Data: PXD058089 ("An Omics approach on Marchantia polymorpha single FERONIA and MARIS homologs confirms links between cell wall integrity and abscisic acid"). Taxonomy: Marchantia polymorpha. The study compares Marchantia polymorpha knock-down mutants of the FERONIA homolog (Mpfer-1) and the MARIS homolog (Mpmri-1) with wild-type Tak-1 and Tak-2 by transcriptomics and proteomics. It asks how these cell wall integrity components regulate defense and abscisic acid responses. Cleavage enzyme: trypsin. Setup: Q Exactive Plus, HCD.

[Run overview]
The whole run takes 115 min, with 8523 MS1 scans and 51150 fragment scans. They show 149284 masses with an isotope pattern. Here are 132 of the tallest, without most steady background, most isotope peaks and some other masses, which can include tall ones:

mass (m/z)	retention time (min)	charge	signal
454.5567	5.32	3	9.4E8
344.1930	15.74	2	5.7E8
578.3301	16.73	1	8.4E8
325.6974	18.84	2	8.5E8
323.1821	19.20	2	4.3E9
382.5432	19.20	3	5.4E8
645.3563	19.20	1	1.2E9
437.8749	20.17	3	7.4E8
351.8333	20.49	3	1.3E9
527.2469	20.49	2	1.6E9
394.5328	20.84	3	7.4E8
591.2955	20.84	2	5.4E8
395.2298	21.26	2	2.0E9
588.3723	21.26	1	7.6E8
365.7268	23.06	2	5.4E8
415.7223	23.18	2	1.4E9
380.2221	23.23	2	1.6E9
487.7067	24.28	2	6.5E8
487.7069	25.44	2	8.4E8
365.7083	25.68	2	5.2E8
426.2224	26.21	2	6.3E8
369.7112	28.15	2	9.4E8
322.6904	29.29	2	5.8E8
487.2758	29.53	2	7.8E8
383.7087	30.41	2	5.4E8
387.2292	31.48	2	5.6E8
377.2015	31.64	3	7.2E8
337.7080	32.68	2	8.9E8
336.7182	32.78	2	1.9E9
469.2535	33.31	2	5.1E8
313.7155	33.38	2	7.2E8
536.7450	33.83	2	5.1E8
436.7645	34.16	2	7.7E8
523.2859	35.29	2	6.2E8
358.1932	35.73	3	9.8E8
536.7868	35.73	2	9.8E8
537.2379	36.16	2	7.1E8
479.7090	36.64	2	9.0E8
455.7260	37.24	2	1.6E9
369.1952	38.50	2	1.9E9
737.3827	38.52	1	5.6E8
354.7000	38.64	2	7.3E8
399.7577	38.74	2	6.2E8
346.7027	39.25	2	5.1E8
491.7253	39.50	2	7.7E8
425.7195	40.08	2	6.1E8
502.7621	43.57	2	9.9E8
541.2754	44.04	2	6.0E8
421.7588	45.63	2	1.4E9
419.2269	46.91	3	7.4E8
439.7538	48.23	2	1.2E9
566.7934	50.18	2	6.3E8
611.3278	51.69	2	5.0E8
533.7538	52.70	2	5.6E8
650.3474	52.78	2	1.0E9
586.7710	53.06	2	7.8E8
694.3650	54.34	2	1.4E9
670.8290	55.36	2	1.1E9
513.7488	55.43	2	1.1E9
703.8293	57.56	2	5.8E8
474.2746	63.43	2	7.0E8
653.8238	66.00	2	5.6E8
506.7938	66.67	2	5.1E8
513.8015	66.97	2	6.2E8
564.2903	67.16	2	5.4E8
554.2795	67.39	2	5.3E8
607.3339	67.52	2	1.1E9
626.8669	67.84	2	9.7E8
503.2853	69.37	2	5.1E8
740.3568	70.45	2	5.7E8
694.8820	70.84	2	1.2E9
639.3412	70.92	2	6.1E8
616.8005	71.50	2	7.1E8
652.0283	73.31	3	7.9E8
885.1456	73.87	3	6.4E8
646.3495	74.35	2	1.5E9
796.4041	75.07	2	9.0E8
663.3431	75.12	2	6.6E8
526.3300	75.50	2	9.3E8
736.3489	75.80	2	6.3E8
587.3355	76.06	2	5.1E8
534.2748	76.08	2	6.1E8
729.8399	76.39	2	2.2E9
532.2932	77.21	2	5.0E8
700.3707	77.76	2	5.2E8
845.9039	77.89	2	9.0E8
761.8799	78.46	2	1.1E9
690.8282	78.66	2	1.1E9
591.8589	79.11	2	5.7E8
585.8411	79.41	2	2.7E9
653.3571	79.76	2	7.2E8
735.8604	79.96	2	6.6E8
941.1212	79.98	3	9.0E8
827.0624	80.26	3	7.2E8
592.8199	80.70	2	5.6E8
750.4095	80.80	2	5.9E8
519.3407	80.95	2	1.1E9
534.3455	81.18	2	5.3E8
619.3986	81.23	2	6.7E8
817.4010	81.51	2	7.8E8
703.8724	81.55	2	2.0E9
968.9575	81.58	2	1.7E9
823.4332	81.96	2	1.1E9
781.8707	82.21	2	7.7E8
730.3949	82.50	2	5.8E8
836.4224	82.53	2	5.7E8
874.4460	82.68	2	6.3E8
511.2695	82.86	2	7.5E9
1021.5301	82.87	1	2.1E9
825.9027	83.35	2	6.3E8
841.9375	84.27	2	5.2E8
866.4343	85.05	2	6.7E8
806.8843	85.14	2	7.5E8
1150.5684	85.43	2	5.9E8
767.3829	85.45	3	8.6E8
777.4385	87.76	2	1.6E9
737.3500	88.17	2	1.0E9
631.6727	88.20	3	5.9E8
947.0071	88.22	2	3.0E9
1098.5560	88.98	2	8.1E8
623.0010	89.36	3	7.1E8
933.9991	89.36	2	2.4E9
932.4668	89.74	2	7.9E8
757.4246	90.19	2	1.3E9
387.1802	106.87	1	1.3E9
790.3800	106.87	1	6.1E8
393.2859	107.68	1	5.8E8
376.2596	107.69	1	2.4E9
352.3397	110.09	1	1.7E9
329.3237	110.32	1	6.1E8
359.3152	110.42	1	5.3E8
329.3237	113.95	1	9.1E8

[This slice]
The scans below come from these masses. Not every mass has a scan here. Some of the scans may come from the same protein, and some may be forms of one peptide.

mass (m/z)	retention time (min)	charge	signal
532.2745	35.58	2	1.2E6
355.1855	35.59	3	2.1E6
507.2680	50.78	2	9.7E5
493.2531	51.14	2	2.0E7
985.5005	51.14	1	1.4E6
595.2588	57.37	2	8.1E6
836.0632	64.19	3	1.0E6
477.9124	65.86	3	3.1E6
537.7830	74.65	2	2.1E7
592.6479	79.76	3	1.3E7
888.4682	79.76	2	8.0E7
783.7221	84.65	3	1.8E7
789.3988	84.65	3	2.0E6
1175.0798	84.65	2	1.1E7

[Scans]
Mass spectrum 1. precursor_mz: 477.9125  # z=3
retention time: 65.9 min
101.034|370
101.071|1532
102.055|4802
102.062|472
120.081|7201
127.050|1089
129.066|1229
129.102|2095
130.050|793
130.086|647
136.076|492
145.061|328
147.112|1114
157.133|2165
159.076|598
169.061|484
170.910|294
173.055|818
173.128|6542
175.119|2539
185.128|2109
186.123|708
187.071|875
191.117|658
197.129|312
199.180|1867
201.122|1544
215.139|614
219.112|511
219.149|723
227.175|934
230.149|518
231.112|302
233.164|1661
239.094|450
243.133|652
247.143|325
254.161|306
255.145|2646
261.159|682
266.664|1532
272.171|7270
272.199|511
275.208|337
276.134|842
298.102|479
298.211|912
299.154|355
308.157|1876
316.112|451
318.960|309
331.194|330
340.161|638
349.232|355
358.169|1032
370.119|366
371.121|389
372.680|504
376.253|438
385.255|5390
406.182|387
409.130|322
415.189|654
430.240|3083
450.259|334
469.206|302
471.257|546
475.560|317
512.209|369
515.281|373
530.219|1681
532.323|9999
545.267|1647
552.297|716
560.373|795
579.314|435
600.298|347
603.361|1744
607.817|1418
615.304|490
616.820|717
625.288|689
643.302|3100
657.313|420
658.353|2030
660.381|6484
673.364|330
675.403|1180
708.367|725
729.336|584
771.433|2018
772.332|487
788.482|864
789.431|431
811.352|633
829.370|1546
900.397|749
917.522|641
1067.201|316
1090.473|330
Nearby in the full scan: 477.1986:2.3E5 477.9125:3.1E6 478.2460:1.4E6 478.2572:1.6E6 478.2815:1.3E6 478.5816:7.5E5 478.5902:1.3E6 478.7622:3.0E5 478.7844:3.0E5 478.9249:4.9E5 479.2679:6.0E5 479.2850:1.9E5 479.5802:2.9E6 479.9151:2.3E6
Assigned peaks:
m/z 101.07: int. GA-CO
m/z 102.06: imm(E)
m/z 120.08: imm(F)
m/z 129.07: int. GA
m/z 145.06: a2
m/z 159.08: int. EG-CO
m/z 169.06: int. EG-H2O
m/z 173.06: b2
m/z 175.12: y1
m/z 186.12: int. GK
m/z 187.07: int. EG
m/z 191.12: int. AF-CO
m/z 215.14: int. LE-CO
m/z 219.11: int. AF
m/z 233.16: int. FL-CO
m/z 243.13: int. LE
m/z 254.16: y2-H2O
m/z 255.15: y2-NH3
m/z 261.16: int. FL
m/z 266.66: y4^2+
m/z 272.17: y2
m/z 276.13: int. GAF
m/z 340.16: b4-H2O
m/z 358.17: b4
m/z 385.26: y3
m/z 406.18: b9-H2O^2+
m/z 415.19: b5
m/z 512.21: b6-H2O
m/z 530.22: b6
m/z 532.32: y4
m/z 603.36: y5
m/z 615.30: a7
m/z 625.29: b7-H2O
m/z 643.30: b7
m/z 660.38: y6
m/z 789.43: y7
m/z 811.35: b9-H2O
m/z 829.37: b9
m/z 900.40: b10
Suggested sequence: GDGKGDLEGAFLPR
Probability: 99%
Source protein: Probable alanine--tRNA ligase, chloroplastic (AXG93_1864s1150, A0A176WPA5)

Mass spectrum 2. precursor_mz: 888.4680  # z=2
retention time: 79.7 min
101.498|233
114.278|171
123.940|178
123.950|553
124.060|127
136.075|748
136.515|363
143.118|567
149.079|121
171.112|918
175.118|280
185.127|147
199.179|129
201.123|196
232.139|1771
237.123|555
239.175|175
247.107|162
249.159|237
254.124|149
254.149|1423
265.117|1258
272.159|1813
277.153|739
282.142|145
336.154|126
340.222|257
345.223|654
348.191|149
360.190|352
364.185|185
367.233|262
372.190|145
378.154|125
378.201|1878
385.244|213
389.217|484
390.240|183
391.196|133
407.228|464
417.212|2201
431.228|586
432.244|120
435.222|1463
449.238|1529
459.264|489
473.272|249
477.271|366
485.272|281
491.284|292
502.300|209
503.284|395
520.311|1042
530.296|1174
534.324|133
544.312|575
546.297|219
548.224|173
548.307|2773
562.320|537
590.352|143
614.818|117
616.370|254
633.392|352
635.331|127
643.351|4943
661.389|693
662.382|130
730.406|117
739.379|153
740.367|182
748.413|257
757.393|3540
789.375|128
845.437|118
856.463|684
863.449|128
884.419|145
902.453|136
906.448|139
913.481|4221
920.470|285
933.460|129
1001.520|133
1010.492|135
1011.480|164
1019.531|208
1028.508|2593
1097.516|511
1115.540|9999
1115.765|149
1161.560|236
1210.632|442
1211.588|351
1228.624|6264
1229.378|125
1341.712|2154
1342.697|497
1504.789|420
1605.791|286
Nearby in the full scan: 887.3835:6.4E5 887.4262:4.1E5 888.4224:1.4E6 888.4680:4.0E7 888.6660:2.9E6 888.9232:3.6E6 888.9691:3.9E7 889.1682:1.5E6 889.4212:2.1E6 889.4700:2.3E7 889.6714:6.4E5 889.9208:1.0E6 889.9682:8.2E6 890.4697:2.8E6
Assigned peaks:
m/z 136.08: imm(Y)
m/z 143.12: a2
m/z 171.11: b2
m/z 175.12: y1
m/z 201.12: int. VT
m/z 232.14: y2
m/z 237.12: int. TY-CO
m/z 247.11: int. TY-H2O
m/z 249.16: int. YL-CO
m/z 254.15: b3-H2O
m/z 265.12: int. TY
m/z 272.16: b3
m/z 277.15: int. YL
m/z 345.22: y3
m/z 360.19: int. TYL-H2O
m/z 364.19: int. VTY
m/z 372.19: int. SNIG
m/z 378.20: int. TYL
m/z 390.24: int. YLI
m/z 407.23: a4
m/z 417.21: b4-H2O
m/z 435.22: b4
m/z 459.26: y4
m/z 477.27: int. VTYL
m/z 491.28: int. TYLI
m/z 520.31: a5
m/z 530.30: b5-H2O
m/z 546.30: y5
m/z 548.31: b5
m/z 614.82: y12^2+
m/z 633.39: a6
m/z 643.35: y6
m/z 661.39: b6
m/z 730.41: b7-H2O
m/z 739.38: y7-H2O
m/z 740.37: y7-NH3
m/z 757.39: y7
m/z 845.44: b8-H2O
m/z 856.46: y8
m/z 863.45: b8
m/z 902.45: b9-H2O
m/z 913.48: y9
m/z 920.47: b9
m/z 1001.52: b10-H2O
m/z 1010.49: y10-H2O
m/z 1011.48: y10-NH3
m/z 1019.53: b10
m/z 1028.51: y10
m/z 1115.54: y11
m/z 1211.59: y12-NH3
m/z 1228.62: y12
m/z 1341.71: y13
Suggested sequence: AVTYLISDGVNPSNIGR
Probability: 99%
Source protein: Probable alanine--tRNA ligase, chloroplastic (AXG93_1864s1150, A0A176WPA5)

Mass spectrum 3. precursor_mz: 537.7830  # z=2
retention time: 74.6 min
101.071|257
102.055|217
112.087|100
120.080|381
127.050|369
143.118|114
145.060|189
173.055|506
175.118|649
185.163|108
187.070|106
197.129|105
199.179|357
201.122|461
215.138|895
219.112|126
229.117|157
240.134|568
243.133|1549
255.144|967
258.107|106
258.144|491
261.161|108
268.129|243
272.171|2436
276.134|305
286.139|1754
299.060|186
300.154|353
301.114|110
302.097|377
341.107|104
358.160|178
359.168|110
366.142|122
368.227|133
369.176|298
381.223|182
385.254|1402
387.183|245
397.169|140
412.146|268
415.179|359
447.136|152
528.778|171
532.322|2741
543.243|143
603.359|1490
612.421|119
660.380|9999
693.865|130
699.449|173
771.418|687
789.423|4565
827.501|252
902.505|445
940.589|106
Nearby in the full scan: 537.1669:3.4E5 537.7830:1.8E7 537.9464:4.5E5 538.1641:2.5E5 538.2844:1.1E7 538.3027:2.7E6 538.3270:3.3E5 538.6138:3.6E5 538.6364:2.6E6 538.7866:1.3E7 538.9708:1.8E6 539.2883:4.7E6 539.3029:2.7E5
Relative to scan 1, the neutral mass is about 357.16 Da lighter. The peaks in common include scan 1's b2, y1, y2, y3, y4, y5, y6 and y7. Shifted by that mass: that scan's b7 to 286.14 (b3 here), b10 to 543.24 (b6 here).
Assigned peaks:
m/z 102.06: imm(E)
m/z 112.09: imm(R-NH3)
m/z 120.08: imm(F)
m/z 145.06: a2
m/z 173.06: b2
m/z 175.12: y1
m/z 187.07: int. EG
m/z 201.12: int. DL-CO
m/z 215.14: int. LE-CO
m/z 219.11: int. AF
m/z 229.12: int. DL
m/z 243.13: int. LE
m/z 255.14: y2-NH3
m/z 258.11: int. EGA
m/z 258.14: a3
m/z 261.16: int. FL
m/z 268.13: b3-H2O
m/z 272.17: y2
m/z 276.13: int. GAF
m/z 286.14: b3
m/z 300.15: int. LEG
m/z 358.16: int. DLE
m/z 368.23: y3-NH3
m/z 385.25: y3
m/z 397.17: b4-H2O
m/z 415.18: b4
m/z 528.78: precursor-H2O^2+
m/z 532.32: y4
m/z 543.24: b6
m/z 603.36: y5
m/z 660.38: y6
m/z 771.42: y7-H2O
m/z 789.42: y7
m/z 902.51: y8
Suggested sequence: GDLEGAFLPR
Probability: 99%
Source protein: Probable alanine--tRNA ligase, chloroplastic (AXG93_1864s1150, A0A176WPA5)

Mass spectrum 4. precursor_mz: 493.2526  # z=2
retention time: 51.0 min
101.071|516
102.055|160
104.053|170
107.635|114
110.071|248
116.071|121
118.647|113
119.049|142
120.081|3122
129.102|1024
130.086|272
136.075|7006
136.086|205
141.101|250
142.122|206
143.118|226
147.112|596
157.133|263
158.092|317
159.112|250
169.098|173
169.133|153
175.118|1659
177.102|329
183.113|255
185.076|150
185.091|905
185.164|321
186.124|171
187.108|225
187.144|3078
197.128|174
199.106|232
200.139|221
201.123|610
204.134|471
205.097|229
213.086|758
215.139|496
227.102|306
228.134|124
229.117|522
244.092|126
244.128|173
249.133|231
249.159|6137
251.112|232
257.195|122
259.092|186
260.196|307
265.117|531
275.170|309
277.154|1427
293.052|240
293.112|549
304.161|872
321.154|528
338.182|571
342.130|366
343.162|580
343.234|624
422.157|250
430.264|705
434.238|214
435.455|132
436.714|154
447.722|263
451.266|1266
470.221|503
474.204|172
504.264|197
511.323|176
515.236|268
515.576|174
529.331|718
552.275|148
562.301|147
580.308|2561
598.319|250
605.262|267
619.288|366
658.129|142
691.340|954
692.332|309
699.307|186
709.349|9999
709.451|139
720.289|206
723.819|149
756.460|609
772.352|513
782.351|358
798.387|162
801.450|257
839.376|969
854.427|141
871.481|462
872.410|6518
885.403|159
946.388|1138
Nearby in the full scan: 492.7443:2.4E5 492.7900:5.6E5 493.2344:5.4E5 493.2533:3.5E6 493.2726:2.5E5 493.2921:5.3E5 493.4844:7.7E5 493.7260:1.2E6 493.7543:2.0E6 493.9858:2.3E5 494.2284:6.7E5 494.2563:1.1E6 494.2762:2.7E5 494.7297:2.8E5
Assigned peaks:
m/z 102.06: imm(E)
m/z 136.08: imm(Y)
m/z 158.09: y1-NH3
m/z 175.12: y1
m/z 249.16: a2
m/z 259.09: int. EE
m/z 265.12: int. YE-CO
m/z 277.15: b2
m/z 293.11: int. YE
m/z 321.15: y2-NH3
m/z 338.18: y2
m/z 422.16: int. YEE
m/z 434.24: y3-NH3
m/z 436.71: y6^2+
m/z 451.27: y3
m/z 562.30: y4-H2O
m/z 580.31: y4
m/z 691.34: y5-H2O
m/z 709.35: y5
m/z 872.41: y6
Suggested sequence: IYEELYR
Probability: 99%
Source protein: Probable alanine--tRNA ligase, chloroplastic (AXG93_1864s1150, A0A176WPA5)
Further peaks fit a co-eluting peptide: FGYDDEIK/2 at m/z 493.73, with y1 147.11, b2 205.10, y2 260.20, y4 504.26, y5 619.29, y6 782.35, y7 839.38

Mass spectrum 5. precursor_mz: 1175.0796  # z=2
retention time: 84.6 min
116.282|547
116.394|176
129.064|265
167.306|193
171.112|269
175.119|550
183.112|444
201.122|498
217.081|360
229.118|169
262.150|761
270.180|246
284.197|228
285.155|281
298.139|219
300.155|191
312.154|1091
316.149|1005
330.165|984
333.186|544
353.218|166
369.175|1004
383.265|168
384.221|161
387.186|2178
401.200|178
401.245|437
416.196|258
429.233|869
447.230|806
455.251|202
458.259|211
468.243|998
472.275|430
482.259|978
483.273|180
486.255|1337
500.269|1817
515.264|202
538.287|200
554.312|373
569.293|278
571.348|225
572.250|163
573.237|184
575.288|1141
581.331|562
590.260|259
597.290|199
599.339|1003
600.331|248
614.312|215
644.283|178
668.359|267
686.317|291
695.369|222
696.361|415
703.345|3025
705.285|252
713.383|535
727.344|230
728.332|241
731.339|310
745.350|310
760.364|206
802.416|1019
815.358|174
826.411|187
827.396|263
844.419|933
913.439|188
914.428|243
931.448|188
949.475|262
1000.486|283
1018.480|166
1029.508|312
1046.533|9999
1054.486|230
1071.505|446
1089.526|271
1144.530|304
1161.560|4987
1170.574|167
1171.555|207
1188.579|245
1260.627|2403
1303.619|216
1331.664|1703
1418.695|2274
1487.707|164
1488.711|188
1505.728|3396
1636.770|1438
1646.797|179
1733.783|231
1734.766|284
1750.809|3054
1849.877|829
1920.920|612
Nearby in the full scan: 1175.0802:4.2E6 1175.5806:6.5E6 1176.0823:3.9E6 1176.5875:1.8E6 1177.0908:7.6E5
Assigned peaks:
m/z 171.11: int. VA
m/z 175.12: y1
m/z 183.11: b2-H2O
m/z 201.12: b2
m/z 217.08: int. SE
m/z 229.12: int. EV
m/z 262.15: y2
m/z 270.18: int. VAV
m/z 285.16: int. AVN
m/z 298.14: int. SEV-H2O
m/z 300.16: int. EVA
m/z 312.15: b3-H2O
m/z 316.15: int. SEV
m/z 330.17: b3
m/z 333.19: y3
m/z 384.22: int. VAVN
m/z 387.19: int. SEVA
m/z 416.20: int. AVNM
m/z 429.23: b4
m/z 447.23: y4
m/z 472.28: a5
m/z 482.26: b5-H2O
m/z 500.27: b5
m/z 575.29: y5
m/z 581.33: b6-H2O
m/z 599.34: b6
m/z 686.32: y6-NH3
m/z 695.37: b7-H2O
m/z 696.36: b7-NH3
m/z 703.35: y6
m/z 713.38: b7
m/z 802.42: y7
m/z 826.41: b8-H2O
m/z 827.40: b8-NH3
m/z 844.42: b8
m/z 913.44: b9-H2O
m/z 914.43: b9-NH3
m/z 931.45: b9
m/z 949.48: y8
m/z 1018.48: b10
m/z 1029.51: y9-NH3
m/z 1046.53: y9
m/z 1071.51: b11-H2O
m/z 1089.53: b11
m/z 1144.53: y10-NH3
m/z 1161.56: y10
m/z 1170.57: b12-H2O
m/z 1171.56: b12-NH3
m/z 1188.58: b12
m/z 1260.63: y11
m/z 1303.62: b13
m/z 1331.66: y12
m/z 1418.70: y13
m/z 1487.71: y14-H2O
m/z 1488.71: y14-NH3
m/z 1505.73: y14
m/z 1636.77: y15
m/z 1646.80: b16
m/z 1733.78: y16-NH3
m/z 1750.81: y16
m/z 1849.88: y17
m/z 1920.92: y18
Suggested sequence: ISEVAVNMSSAVDPFVQQNASR
Probability: 99%
Source protein: Probable alanine--tRNA ligase, chloroplastic (AXG93_1864s1150, A0A176WPA5)

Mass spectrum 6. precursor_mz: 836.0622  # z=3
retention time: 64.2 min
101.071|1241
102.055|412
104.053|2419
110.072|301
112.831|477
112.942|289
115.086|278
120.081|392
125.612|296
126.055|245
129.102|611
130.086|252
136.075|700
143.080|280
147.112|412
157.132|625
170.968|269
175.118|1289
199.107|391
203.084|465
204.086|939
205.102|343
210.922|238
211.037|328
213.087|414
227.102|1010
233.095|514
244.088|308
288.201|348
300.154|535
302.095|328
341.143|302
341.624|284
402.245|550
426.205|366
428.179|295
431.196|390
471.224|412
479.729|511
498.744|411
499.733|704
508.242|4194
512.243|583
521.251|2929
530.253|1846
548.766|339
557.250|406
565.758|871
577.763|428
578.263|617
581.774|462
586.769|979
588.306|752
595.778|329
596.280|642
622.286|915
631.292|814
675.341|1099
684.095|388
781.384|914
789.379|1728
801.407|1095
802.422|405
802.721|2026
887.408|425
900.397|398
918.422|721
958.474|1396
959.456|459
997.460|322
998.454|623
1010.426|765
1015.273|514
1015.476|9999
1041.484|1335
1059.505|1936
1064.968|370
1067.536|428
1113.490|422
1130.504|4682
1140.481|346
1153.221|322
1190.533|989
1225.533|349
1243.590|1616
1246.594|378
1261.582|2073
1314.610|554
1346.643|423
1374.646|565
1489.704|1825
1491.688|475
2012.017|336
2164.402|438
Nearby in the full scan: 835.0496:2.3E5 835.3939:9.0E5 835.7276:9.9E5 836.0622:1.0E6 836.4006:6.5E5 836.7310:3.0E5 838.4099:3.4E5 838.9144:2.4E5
Assigned peaks:
m/z 102.06: a1
m/z 104.05: imm(M)
m/z 175.12: y1
m/z 199.11: int. PE-CO
m/z 203.08: int. MA
m/z 205.10: int. TM-CO
m/z 213.09: int. DP
m/z 227.10: int. PE
m/z 233.10: int. TM
m/z 244.09: b2
m/z 288.20: y2
m/z 300.15: int. AID
m/z 341.14: int. PEN
m/z 402.25: y3
m/z 431.20: int. MAID
m/z 471.22: b9-NH3^2+
m/z 479.73: b9^2+
m/z 499.73: y9-NH3^2+
m/z 508.24: y9^2+
m/z 521.25: b10-H2O^2+
m/z 530.25: b10^2+
m/z 557.25: y10-NH3^2+
m/z 565.76: y10^2+
m/z 586.77: b11-H2O^2+
m/z 588.31: y5
m/z 595.78: b11^2+
m/z 596.28: b11^2+ isotope
m/z 622.29: b12-H2O^2+
m/z 631.29: b12^2+
m/z 675.34: y6
m/z 789.38: y7
m/z 887.41: b8
m/z 918.42: y8
m/z 958.47: b9
m/z 997.46: y9-H2O
m/z 998.45: y9-NH3
m/z 1015.48: y9
m/z 1041.48: b10-H2O
m/z 1059.51: b10
m/z 1113.49: y10-NH3
m/z 1130.50: y10
m/z 1190.53: b11
m/z 1243.59: y11
m/z 1261.58: b12
m/z 1314.61: y12
m/z 1374.65: b13
m/z 1489.70: b14
Suggested sequence: ENLRGESTATMAIDPENSGENIR picked at isotope +2
Probability: 99%
Source protein: Probable alanine--tRNA ligase, chloroplastic (AXG93_1864s1150, A0A176WPA5)

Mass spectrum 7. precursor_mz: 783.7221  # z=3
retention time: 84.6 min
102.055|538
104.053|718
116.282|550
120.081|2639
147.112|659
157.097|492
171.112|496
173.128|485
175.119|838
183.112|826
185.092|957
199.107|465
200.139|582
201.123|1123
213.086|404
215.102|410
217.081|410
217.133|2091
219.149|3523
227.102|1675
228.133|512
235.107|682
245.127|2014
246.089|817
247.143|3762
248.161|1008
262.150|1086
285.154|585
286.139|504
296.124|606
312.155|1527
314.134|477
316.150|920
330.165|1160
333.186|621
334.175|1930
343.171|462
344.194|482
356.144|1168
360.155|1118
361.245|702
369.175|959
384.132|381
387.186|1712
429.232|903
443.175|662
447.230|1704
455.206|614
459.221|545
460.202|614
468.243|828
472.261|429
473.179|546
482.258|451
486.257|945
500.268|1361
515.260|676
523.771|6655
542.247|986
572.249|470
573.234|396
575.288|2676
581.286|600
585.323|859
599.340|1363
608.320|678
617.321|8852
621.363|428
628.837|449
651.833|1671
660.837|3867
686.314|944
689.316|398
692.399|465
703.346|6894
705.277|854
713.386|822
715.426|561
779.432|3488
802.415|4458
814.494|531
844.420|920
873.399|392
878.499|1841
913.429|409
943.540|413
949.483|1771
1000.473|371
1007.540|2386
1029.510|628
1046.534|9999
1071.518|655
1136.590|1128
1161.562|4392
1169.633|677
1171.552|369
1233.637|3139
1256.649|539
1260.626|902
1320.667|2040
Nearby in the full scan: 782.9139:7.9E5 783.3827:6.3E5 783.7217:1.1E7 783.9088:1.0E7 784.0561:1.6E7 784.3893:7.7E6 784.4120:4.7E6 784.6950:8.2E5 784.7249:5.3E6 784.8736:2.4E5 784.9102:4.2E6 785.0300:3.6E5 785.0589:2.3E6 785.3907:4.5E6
The same neutral mass as scan 5, at another charge and at about the same time. Shared peaks include that scan's y4, y5, y6, y7, y8, y9, y10 and y11.
Assigned peaks:
m/z 102.06: imm(E)
m/z 104.05: imm(M)
m/z 120.08: imm(F)
m/z 171.11: int. VA
m/z 173.13: a2
m/z 175.12: y1
m/z 183.11: b2-H2O
m/z 185.09: int. DP-CO
m/z 200.14: int. VQ-CO
m/z 201.12: b2
m/z 213.09: int. DP
m/z 215.10: int. VD
m/z 217.08: int. SE
m/z 217.13: int. PF-CO
m/z 228.13: int. VQ
m/z 245.13: int. PF
m/z 246.09: int. NM
m/z 262.15: y2
m/z 285.15: int. AVN
m/z 286.14: int. AVD
m/z 312.16: b3-H2O
m/z 316.15: int. SEV
m/z 330.17: b3
m/z 333.19: y3
m/z 343.17: y6-H2O^2+
m/z 344.19: int. PFV
m/z 360.16: int. DPF
m/z 387.19: int. SEVA
m/z 429.23: b4
m/z 447.23: y4
m/z 459.22: int. VDPF
m/z 482.26: b5-H2O
m/z 500.27: b5
m/z 515.26: y9-NH3^2+
m/z 523.77: y9^2+
m/z 575.29: y5
m/z 581.29: y10^2+
m/z 599.34: b6
m/z 686.31: y6-NH3
m/z 703.35: y6
m/z 713.39: b7
m/z 802.42: y7
m/z 844.42: b8
m/z 949.48: y8
m/z 1000.47: b10-H2O
m/z 1029.51: y9-NH3
m/z 1046.53: y9
m/z 1071.52: b11-H2O
m/z 1161.56: y10
m/z 1260.63: y11
Suggested sequence: ISEVAVNMSSAVDPFVQQNASR
Probability: 99%
Source protein: Probable alanine--tRNA ligase, chloroplastic (AXG93_1864s1150, A0A176WPA5)
Further peaks fit a co-eluting peptide: VFSPEEVSAM[Oxidation]ILTK/2 at m/z 783.91, with y1 147.11, b2 247.14, y2 248.16, b3 334.18, y3 361.25, y5 621.36, b6 689.32, y6 692.40, y7 779.43, y8 878.50, y9 1007.54, y10 1136.59, y11 1233.64, y12 1320.67

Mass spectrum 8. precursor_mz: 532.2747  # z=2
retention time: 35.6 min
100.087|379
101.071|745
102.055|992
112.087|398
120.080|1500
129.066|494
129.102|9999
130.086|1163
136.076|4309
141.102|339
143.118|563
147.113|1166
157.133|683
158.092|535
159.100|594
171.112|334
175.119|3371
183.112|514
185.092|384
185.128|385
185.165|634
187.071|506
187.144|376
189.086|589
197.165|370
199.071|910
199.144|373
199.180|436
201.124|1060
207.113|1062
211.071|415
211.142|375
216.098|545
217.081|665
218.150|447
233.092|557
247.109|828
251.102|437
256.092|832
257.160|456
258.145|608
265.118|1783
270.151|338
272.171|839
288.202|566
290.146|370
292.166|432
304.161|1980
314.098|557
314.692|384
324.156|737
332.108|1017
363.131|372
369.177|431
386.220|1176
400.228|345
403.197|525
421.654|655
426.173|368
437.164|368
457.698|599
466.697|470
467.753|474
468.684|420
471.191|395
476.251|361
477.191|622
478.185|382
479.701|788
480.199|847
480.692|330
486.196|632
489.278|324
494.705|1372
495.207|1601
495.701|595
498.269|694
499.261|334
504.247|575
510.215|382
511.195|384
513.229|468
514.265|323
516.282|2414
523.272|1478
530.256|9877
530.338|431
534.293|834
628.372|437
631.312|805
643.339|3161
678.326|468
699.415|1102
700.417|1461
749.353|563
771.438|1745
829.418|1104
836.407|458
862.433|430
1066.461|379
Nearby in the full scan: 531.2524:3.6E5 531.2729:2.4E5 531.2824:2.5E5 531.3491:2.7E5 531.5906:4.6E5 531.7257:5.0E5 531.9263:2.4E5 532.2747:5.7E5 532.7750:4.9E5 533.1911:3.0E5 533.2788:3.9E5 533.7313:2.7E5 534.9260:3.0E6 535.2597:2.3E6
Assigned peaks:
m/z 102.06: a1
m/z 112.09: imm(R-NH3)
m/z 136.08: imm(Y)
m/z 158.09: y1-NH3
m/z 175.12: y1
m/z 265.12: a2
m/z 304.16: y2
m/z 386.22: y6^2+
m/z 403.20: b3-H2O
m/z 467.75: y7^2+
m/z 513.23: y4-NH3
m/z 516.28: b4-H2O
m/z 523.27: precursor-H2O^2+
m/z 530.26: y4
m/z 534.29: b4
m/z 643.34: y5
m/z 771.44: y6
Suggested sequence: EYKLPEER
Probability: 99%
Source protein: Probable alanine--tRNA ligase, chloroplastic (AXG93_1864s1150, A0A176WPA5)

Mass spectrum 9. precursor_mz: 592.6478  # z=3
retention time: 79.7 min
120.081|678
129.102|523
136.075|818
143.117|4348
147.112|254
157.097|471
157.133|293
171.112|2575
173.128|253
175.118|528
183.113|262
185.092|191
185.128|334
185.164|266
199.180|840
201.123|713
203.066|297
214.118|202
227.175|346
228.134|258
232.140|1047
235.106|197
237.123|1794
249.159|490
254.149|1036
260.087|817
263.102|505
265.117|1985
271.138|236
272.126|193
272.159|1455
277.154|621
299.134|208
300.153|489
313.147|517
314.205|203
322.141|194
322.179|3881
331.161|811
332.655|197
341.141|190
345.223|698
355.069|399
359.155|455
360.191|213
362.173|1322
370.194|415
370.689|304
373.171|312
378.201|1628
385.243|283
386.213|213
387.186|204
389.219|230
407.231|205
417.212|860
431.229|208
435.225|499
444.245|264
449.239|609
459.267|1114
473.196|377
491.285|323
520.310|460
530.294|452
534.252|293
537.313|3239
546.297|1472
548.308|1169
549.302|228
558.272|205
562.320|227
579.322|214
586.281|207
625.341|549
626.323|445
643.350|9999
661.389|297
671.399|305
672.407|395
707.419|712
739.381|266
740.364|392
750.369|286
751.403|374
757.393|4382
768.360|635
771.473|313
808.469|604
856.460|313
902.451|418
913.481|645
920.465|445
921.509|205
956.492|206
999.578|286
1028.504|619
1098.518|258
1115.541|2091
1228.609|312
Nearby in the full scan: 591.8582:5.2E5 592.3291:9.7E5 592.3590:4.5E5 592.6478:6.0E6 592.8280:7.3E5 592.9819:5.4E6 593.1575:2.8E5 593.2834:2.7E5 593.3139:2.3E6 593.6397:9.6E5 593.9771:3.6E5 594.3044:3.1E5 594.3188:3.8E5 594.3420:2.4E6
Same neutral mass as scan 2, at another charge and at about the same time. Recurring here: that scan's y4, y5, y6, y7, y8, y9, y10 and y11.
Assigned peaks:
m/z 129.10: int. GV-CO
m/z 136.08: imm(Y)
m/z 143.12: a2
m/z 157.10: int. GV
m/z 171.11: b2
m/z 173.13: int. VT-CO
m/z 175.12: y1
m/z 183.11: int. VT-H2O
m/z 185.09: int. PS
m/z 199.18: int. LI-CO
m/z 201.12: int. VT
m/z 203.07: int. SD
m/z 214.12: int. VN
m/z 227.18: int. LI
m/z 228.13: int. NI
m/z 232.14: y2
m/z 237.12: int. TY-CO
m/z 249.16: int. YL-CO
m/z 254.15: b3-H2O
m/z 260.09: int. SDG
m/z 265.12: int. TY
m/z 271.14: int. GVN
m/z 272.16: b3
m/z 277.15: int. YL
m/z 299.13: int. NPS
m/z 314.21: int. LIS
m/z 322.18: y6^2+
m/z 345.22: y3
m/z 359.16: int. SDGV
m/z 360.19: int. TYL-H2O
m/z 370.19: y7-H2O^2+
m/z 370.69: y7-NH3^2+
m/z 373.17: int. ISDG
m/z 378.20: int. TYL
m/z 417.21: b4-H2O
m/z 435.23: b4
m/z 459.27: y4
m/z 491.29: int. TYLI
m/z 520.31: a5
m/z 530.29: b5-H2O
m/z 546.30: y5
m/z 548.31: b5
m/z 558.27: y11^2+
m/z 625.34: y6-H2O
m/z 626.32: y6-NH3
m/z 643.35: y6
m/z 661.39: b6
m/z 739.38: y7-H2O
m/z 740.36: y7-NH3
m/z 757.39: y7
m/z 856.46: y8
m/z 902.45: b9-H2O
m/z 913.48: y9
m/z 920.47: b9
m/z 1028.50: y10
m/z 1098.52: y11-NH3
m/z 1115.54: y11
Suggested sequence: AVTYLISDGVNPSNIGR
Probability: 99%
Source protein: Probable alanine--tRNA ligase, chloroplastic (AXG93_1864s1150, A0A176WPA5)

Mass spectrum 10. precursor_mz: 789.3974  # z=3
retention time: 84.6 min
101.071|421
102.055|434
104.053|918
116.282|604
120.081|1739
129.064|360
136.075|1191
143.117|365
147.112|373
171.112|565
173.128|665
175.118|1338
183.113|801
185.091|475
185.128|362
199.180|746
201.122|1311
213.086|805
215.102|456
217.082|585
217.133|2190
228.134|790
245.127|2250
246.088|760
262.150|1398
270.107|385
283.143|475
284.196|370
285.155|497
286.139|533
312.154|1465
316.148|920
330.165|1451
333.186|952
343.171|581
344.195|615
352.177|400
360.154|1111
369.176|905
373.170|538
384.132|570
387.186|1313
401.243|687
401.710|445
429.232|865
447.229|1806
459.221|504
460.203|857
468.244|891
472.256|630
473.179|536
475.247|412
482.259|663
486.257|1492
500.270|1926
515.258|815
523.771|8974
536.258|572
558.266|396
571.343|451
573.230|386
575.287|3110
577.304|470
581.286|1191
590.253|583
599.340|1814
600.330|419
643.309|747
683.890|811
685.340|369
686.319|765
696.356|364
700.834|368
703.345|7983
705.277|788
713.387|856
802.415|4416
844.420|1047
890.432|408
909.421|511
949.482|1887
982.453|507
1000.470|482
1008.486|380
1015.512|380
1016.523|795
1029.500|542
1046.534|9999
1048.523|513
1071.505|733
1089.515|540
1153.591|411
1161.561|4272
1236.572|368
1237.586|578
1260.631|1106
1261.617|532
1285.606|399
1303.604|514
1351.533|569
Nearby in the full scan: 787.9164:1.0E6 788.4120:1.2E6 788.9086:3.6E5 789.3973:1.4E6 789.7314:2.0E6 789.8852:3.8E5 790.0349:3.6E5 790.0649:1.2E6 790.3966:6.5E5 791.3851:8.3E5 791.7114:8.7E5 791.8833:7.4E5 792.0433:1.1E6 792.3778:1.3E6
Assigned peaks:
m/z 101.07: imm(Q)
m/z 102.06: imm(E)
m/z 104.05: imm(M)
m/z 120.08: imm(F)
m/z 143.12: int. VA-CO
m/z 171.11: int. VA
m/z 173.13: a2
m/z 175.12: y1
m/z 183.11: b2-H2O
m/z 185.09: int. DP-CO
m/z 201.12: b2
m/z 213.09: int. DP
m/z 215.10: int. VD
m/z 217.08: int. SE
m/z 217.13: int. PF-CO
m/z 228.13: int. VQ
m/z 245.13: int. PF
m/z 262.15: y2
m/z 285.16: int. AVN
m/z 286.14: int. AVD
m/z 312.15: b3-H2O
m/z 316.15: int. SEV
m/z 330.17: b3
m/z 333.19: y3
m/z 343.17: y6-H2O^2+
m/z 344.20: int. PFV
m/z 352.18: y6^2+
m/z 360.15: int. DPF
m/z 373.17: int. SAVD
m/z 387.19: int. SEVA
m/z 401.71: y7^2+
m/z 429.23: b4
m/z 447.23: y4
m/z 459.22: int. VDPF
m/z 472.26: int. PFVQ
m/z 475.25: y8^2+
m/z 482.26: b5-H2O
m/z 500.27: b5
m/z 515.26: y9-NH3^2+
m/z 523.77: y9^2+
m/z 558.27: y5-NH3
m/z 571.34: a6
m/z 575.29: y5
m/z 581.29: y10^2+
m/z 599.34: b6
m/z 685.34: y6-H2O
m/z 686.32: y6-NH3
m/z 696.36: b7-NH3
m/z 703.35: y6
m/z 713.39: b7
m/z 802.42: y7
m/z 949.48: y8
m/z 1029.50: y9-NH3
m/z 1046.53: y9
m/z 1161.56: y10
m/z 1260.63: y11
Suggested sequence: ISEVAVNM[Oxidation]SSAVDPFVQQNASR picked at isotope +1
Probability: 90%
Source protein: Probable alanine--tRNA ligase, chloroplastic (AXG93_1864s1150, A0A176WPA5)

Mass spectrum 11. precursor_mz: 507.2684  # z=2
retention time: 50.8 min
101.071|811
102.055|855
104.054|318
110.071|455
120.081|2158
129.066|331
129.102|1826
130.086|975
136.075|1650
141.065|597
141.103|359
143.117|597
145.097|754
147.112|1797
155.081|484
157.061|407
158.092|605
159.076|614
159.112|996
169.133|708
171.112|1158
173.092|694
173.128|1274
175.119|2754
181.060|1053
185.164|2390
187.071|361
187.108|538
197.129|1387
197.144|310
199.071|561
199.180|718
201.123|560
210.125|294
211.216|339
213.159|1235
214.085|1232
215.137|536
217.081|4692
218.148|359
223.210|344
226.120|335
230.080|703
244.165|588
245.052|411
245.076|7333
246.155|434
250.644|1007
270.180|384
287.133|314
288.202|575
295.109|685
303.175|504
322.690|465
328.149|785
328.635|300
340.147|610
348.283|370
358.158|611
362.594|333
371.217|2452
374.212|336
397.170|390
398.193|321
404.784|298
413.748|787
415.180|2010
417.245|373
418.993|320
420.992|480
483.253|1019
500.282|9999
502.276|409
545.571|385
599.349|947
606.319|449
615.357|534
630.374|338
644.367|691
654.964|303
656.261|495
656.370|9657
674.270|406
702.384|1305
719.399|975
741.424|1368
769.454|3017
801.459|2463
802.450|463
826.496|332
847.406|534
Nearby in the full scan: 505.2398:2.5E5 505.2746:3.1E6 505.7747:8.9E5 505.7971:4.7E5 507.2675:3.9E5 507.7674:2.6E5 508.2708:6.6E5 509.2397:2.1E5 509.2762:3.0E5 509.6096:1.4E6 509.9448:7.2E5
Assigned peaks:
m/z 102.06: imm(E)
m/z 143.12: int. IG-CO
m/z 158.09: y1-NH3
m/z 169.13: int. VP-CO
m/z 171.11: int. IG
m/z 175.12: y1
m/z 197.13: int. VP
m/z 217.08: a2
m/z 245.08: b2
m/z 250.64: y4^2+
m/z 270.18: int. IGV
m/z 287.13: y2-NH3
m/z 340.15: b3-H2O
m/z 358.16: b3
m/z 397.17: b4-H2O
m/z 415.18: b4
m/z 483.25: y4-NH3
m/z 500.28: y4
m/z 599.35: y5
m/z 656.37: y6
m/z 769.45: y7
Suggested sequence: DEIGVPVER
Probability: 98%
Source protein: Probable alanine--tRNA ligase, chloroplastic (AXG93_1864s1150, A0A176WPA5)

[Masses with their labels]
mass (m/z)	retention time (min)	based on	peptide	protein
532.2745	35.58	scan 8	EYKLPEER	Probable alanine--tRNA ligase, chloroplastic (A0A176WPA5)
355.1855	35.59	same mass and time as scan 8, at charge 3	EYKLPEER	Probable alanine--tRNA ligase, chloroplastic (A0A176WPA5)
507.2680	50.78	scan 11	DEIGVPVER	Probable alanine--tRNA ligase, chloroplastic (A0A176WPA5)
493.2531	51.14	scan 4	IYEELYR	Probable alanine--tRNA ligase, chloroplastic (A0A176WPA5)
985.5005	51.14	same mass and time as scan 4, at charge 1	IYEELYR	Probable alanine--tRNA ligase, chloroplastic (A0A176WPA5)
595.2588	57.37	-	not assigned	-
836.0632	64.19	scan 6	ENLRGESTATMAIDPENSGENIR picked at isotope +2	Probable alanine--tRNA ligase, chloroplastic (A0A176WPA5)
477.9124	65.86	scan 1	GDGKGDLEGAFLPR	Probable alanine--tRNA ligase, chloroplastic (A0A176WPA5)
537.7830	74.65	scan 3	GDLEGAFLPR	Probable alanine--tRNA ligase, chloroplastic (A0A176WPA5)
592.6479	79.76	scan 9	AVTYLISDGVNPSNIGR	Probable alanine--tRNA ligase, chloroplastic (A0A176WPA5)
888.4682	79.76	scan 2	AVTYLISDGVNPSNIGR	Probable alanine--tRNA ligase, chloroplastic (A0A176WPA5)
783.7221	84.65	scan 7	ISEVAVNMSSAVDPFVQQNASR	Probable alanine--tRNA ligase, chloroplastic (A0A176WPA5)
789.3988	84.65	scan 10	ISEVAVNM[Oxidation]SSAVDPFVQQNASR picked at isotope +1	Probable alanine--tRNA ligase, chloroplastic (A0A176WPA5)
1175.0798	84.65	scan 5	ISEVAVNMSSAVDPFVQQNASR	Probable alanine--tRNA ligase, chloroplastic (A0A176WPA5)

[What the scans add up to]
- Scans 1, 2, 3, 4, 5, 6, 7, 8, 9, 10 and 11: 8 peptides of Probable alanine--tRNA ligase, chloroplastic (AXG93_1864s1150, A0A176WPA5). These scans cover residues 70-92, 196-203, 221-229, 362-378 and 400-442 of its 984 residues.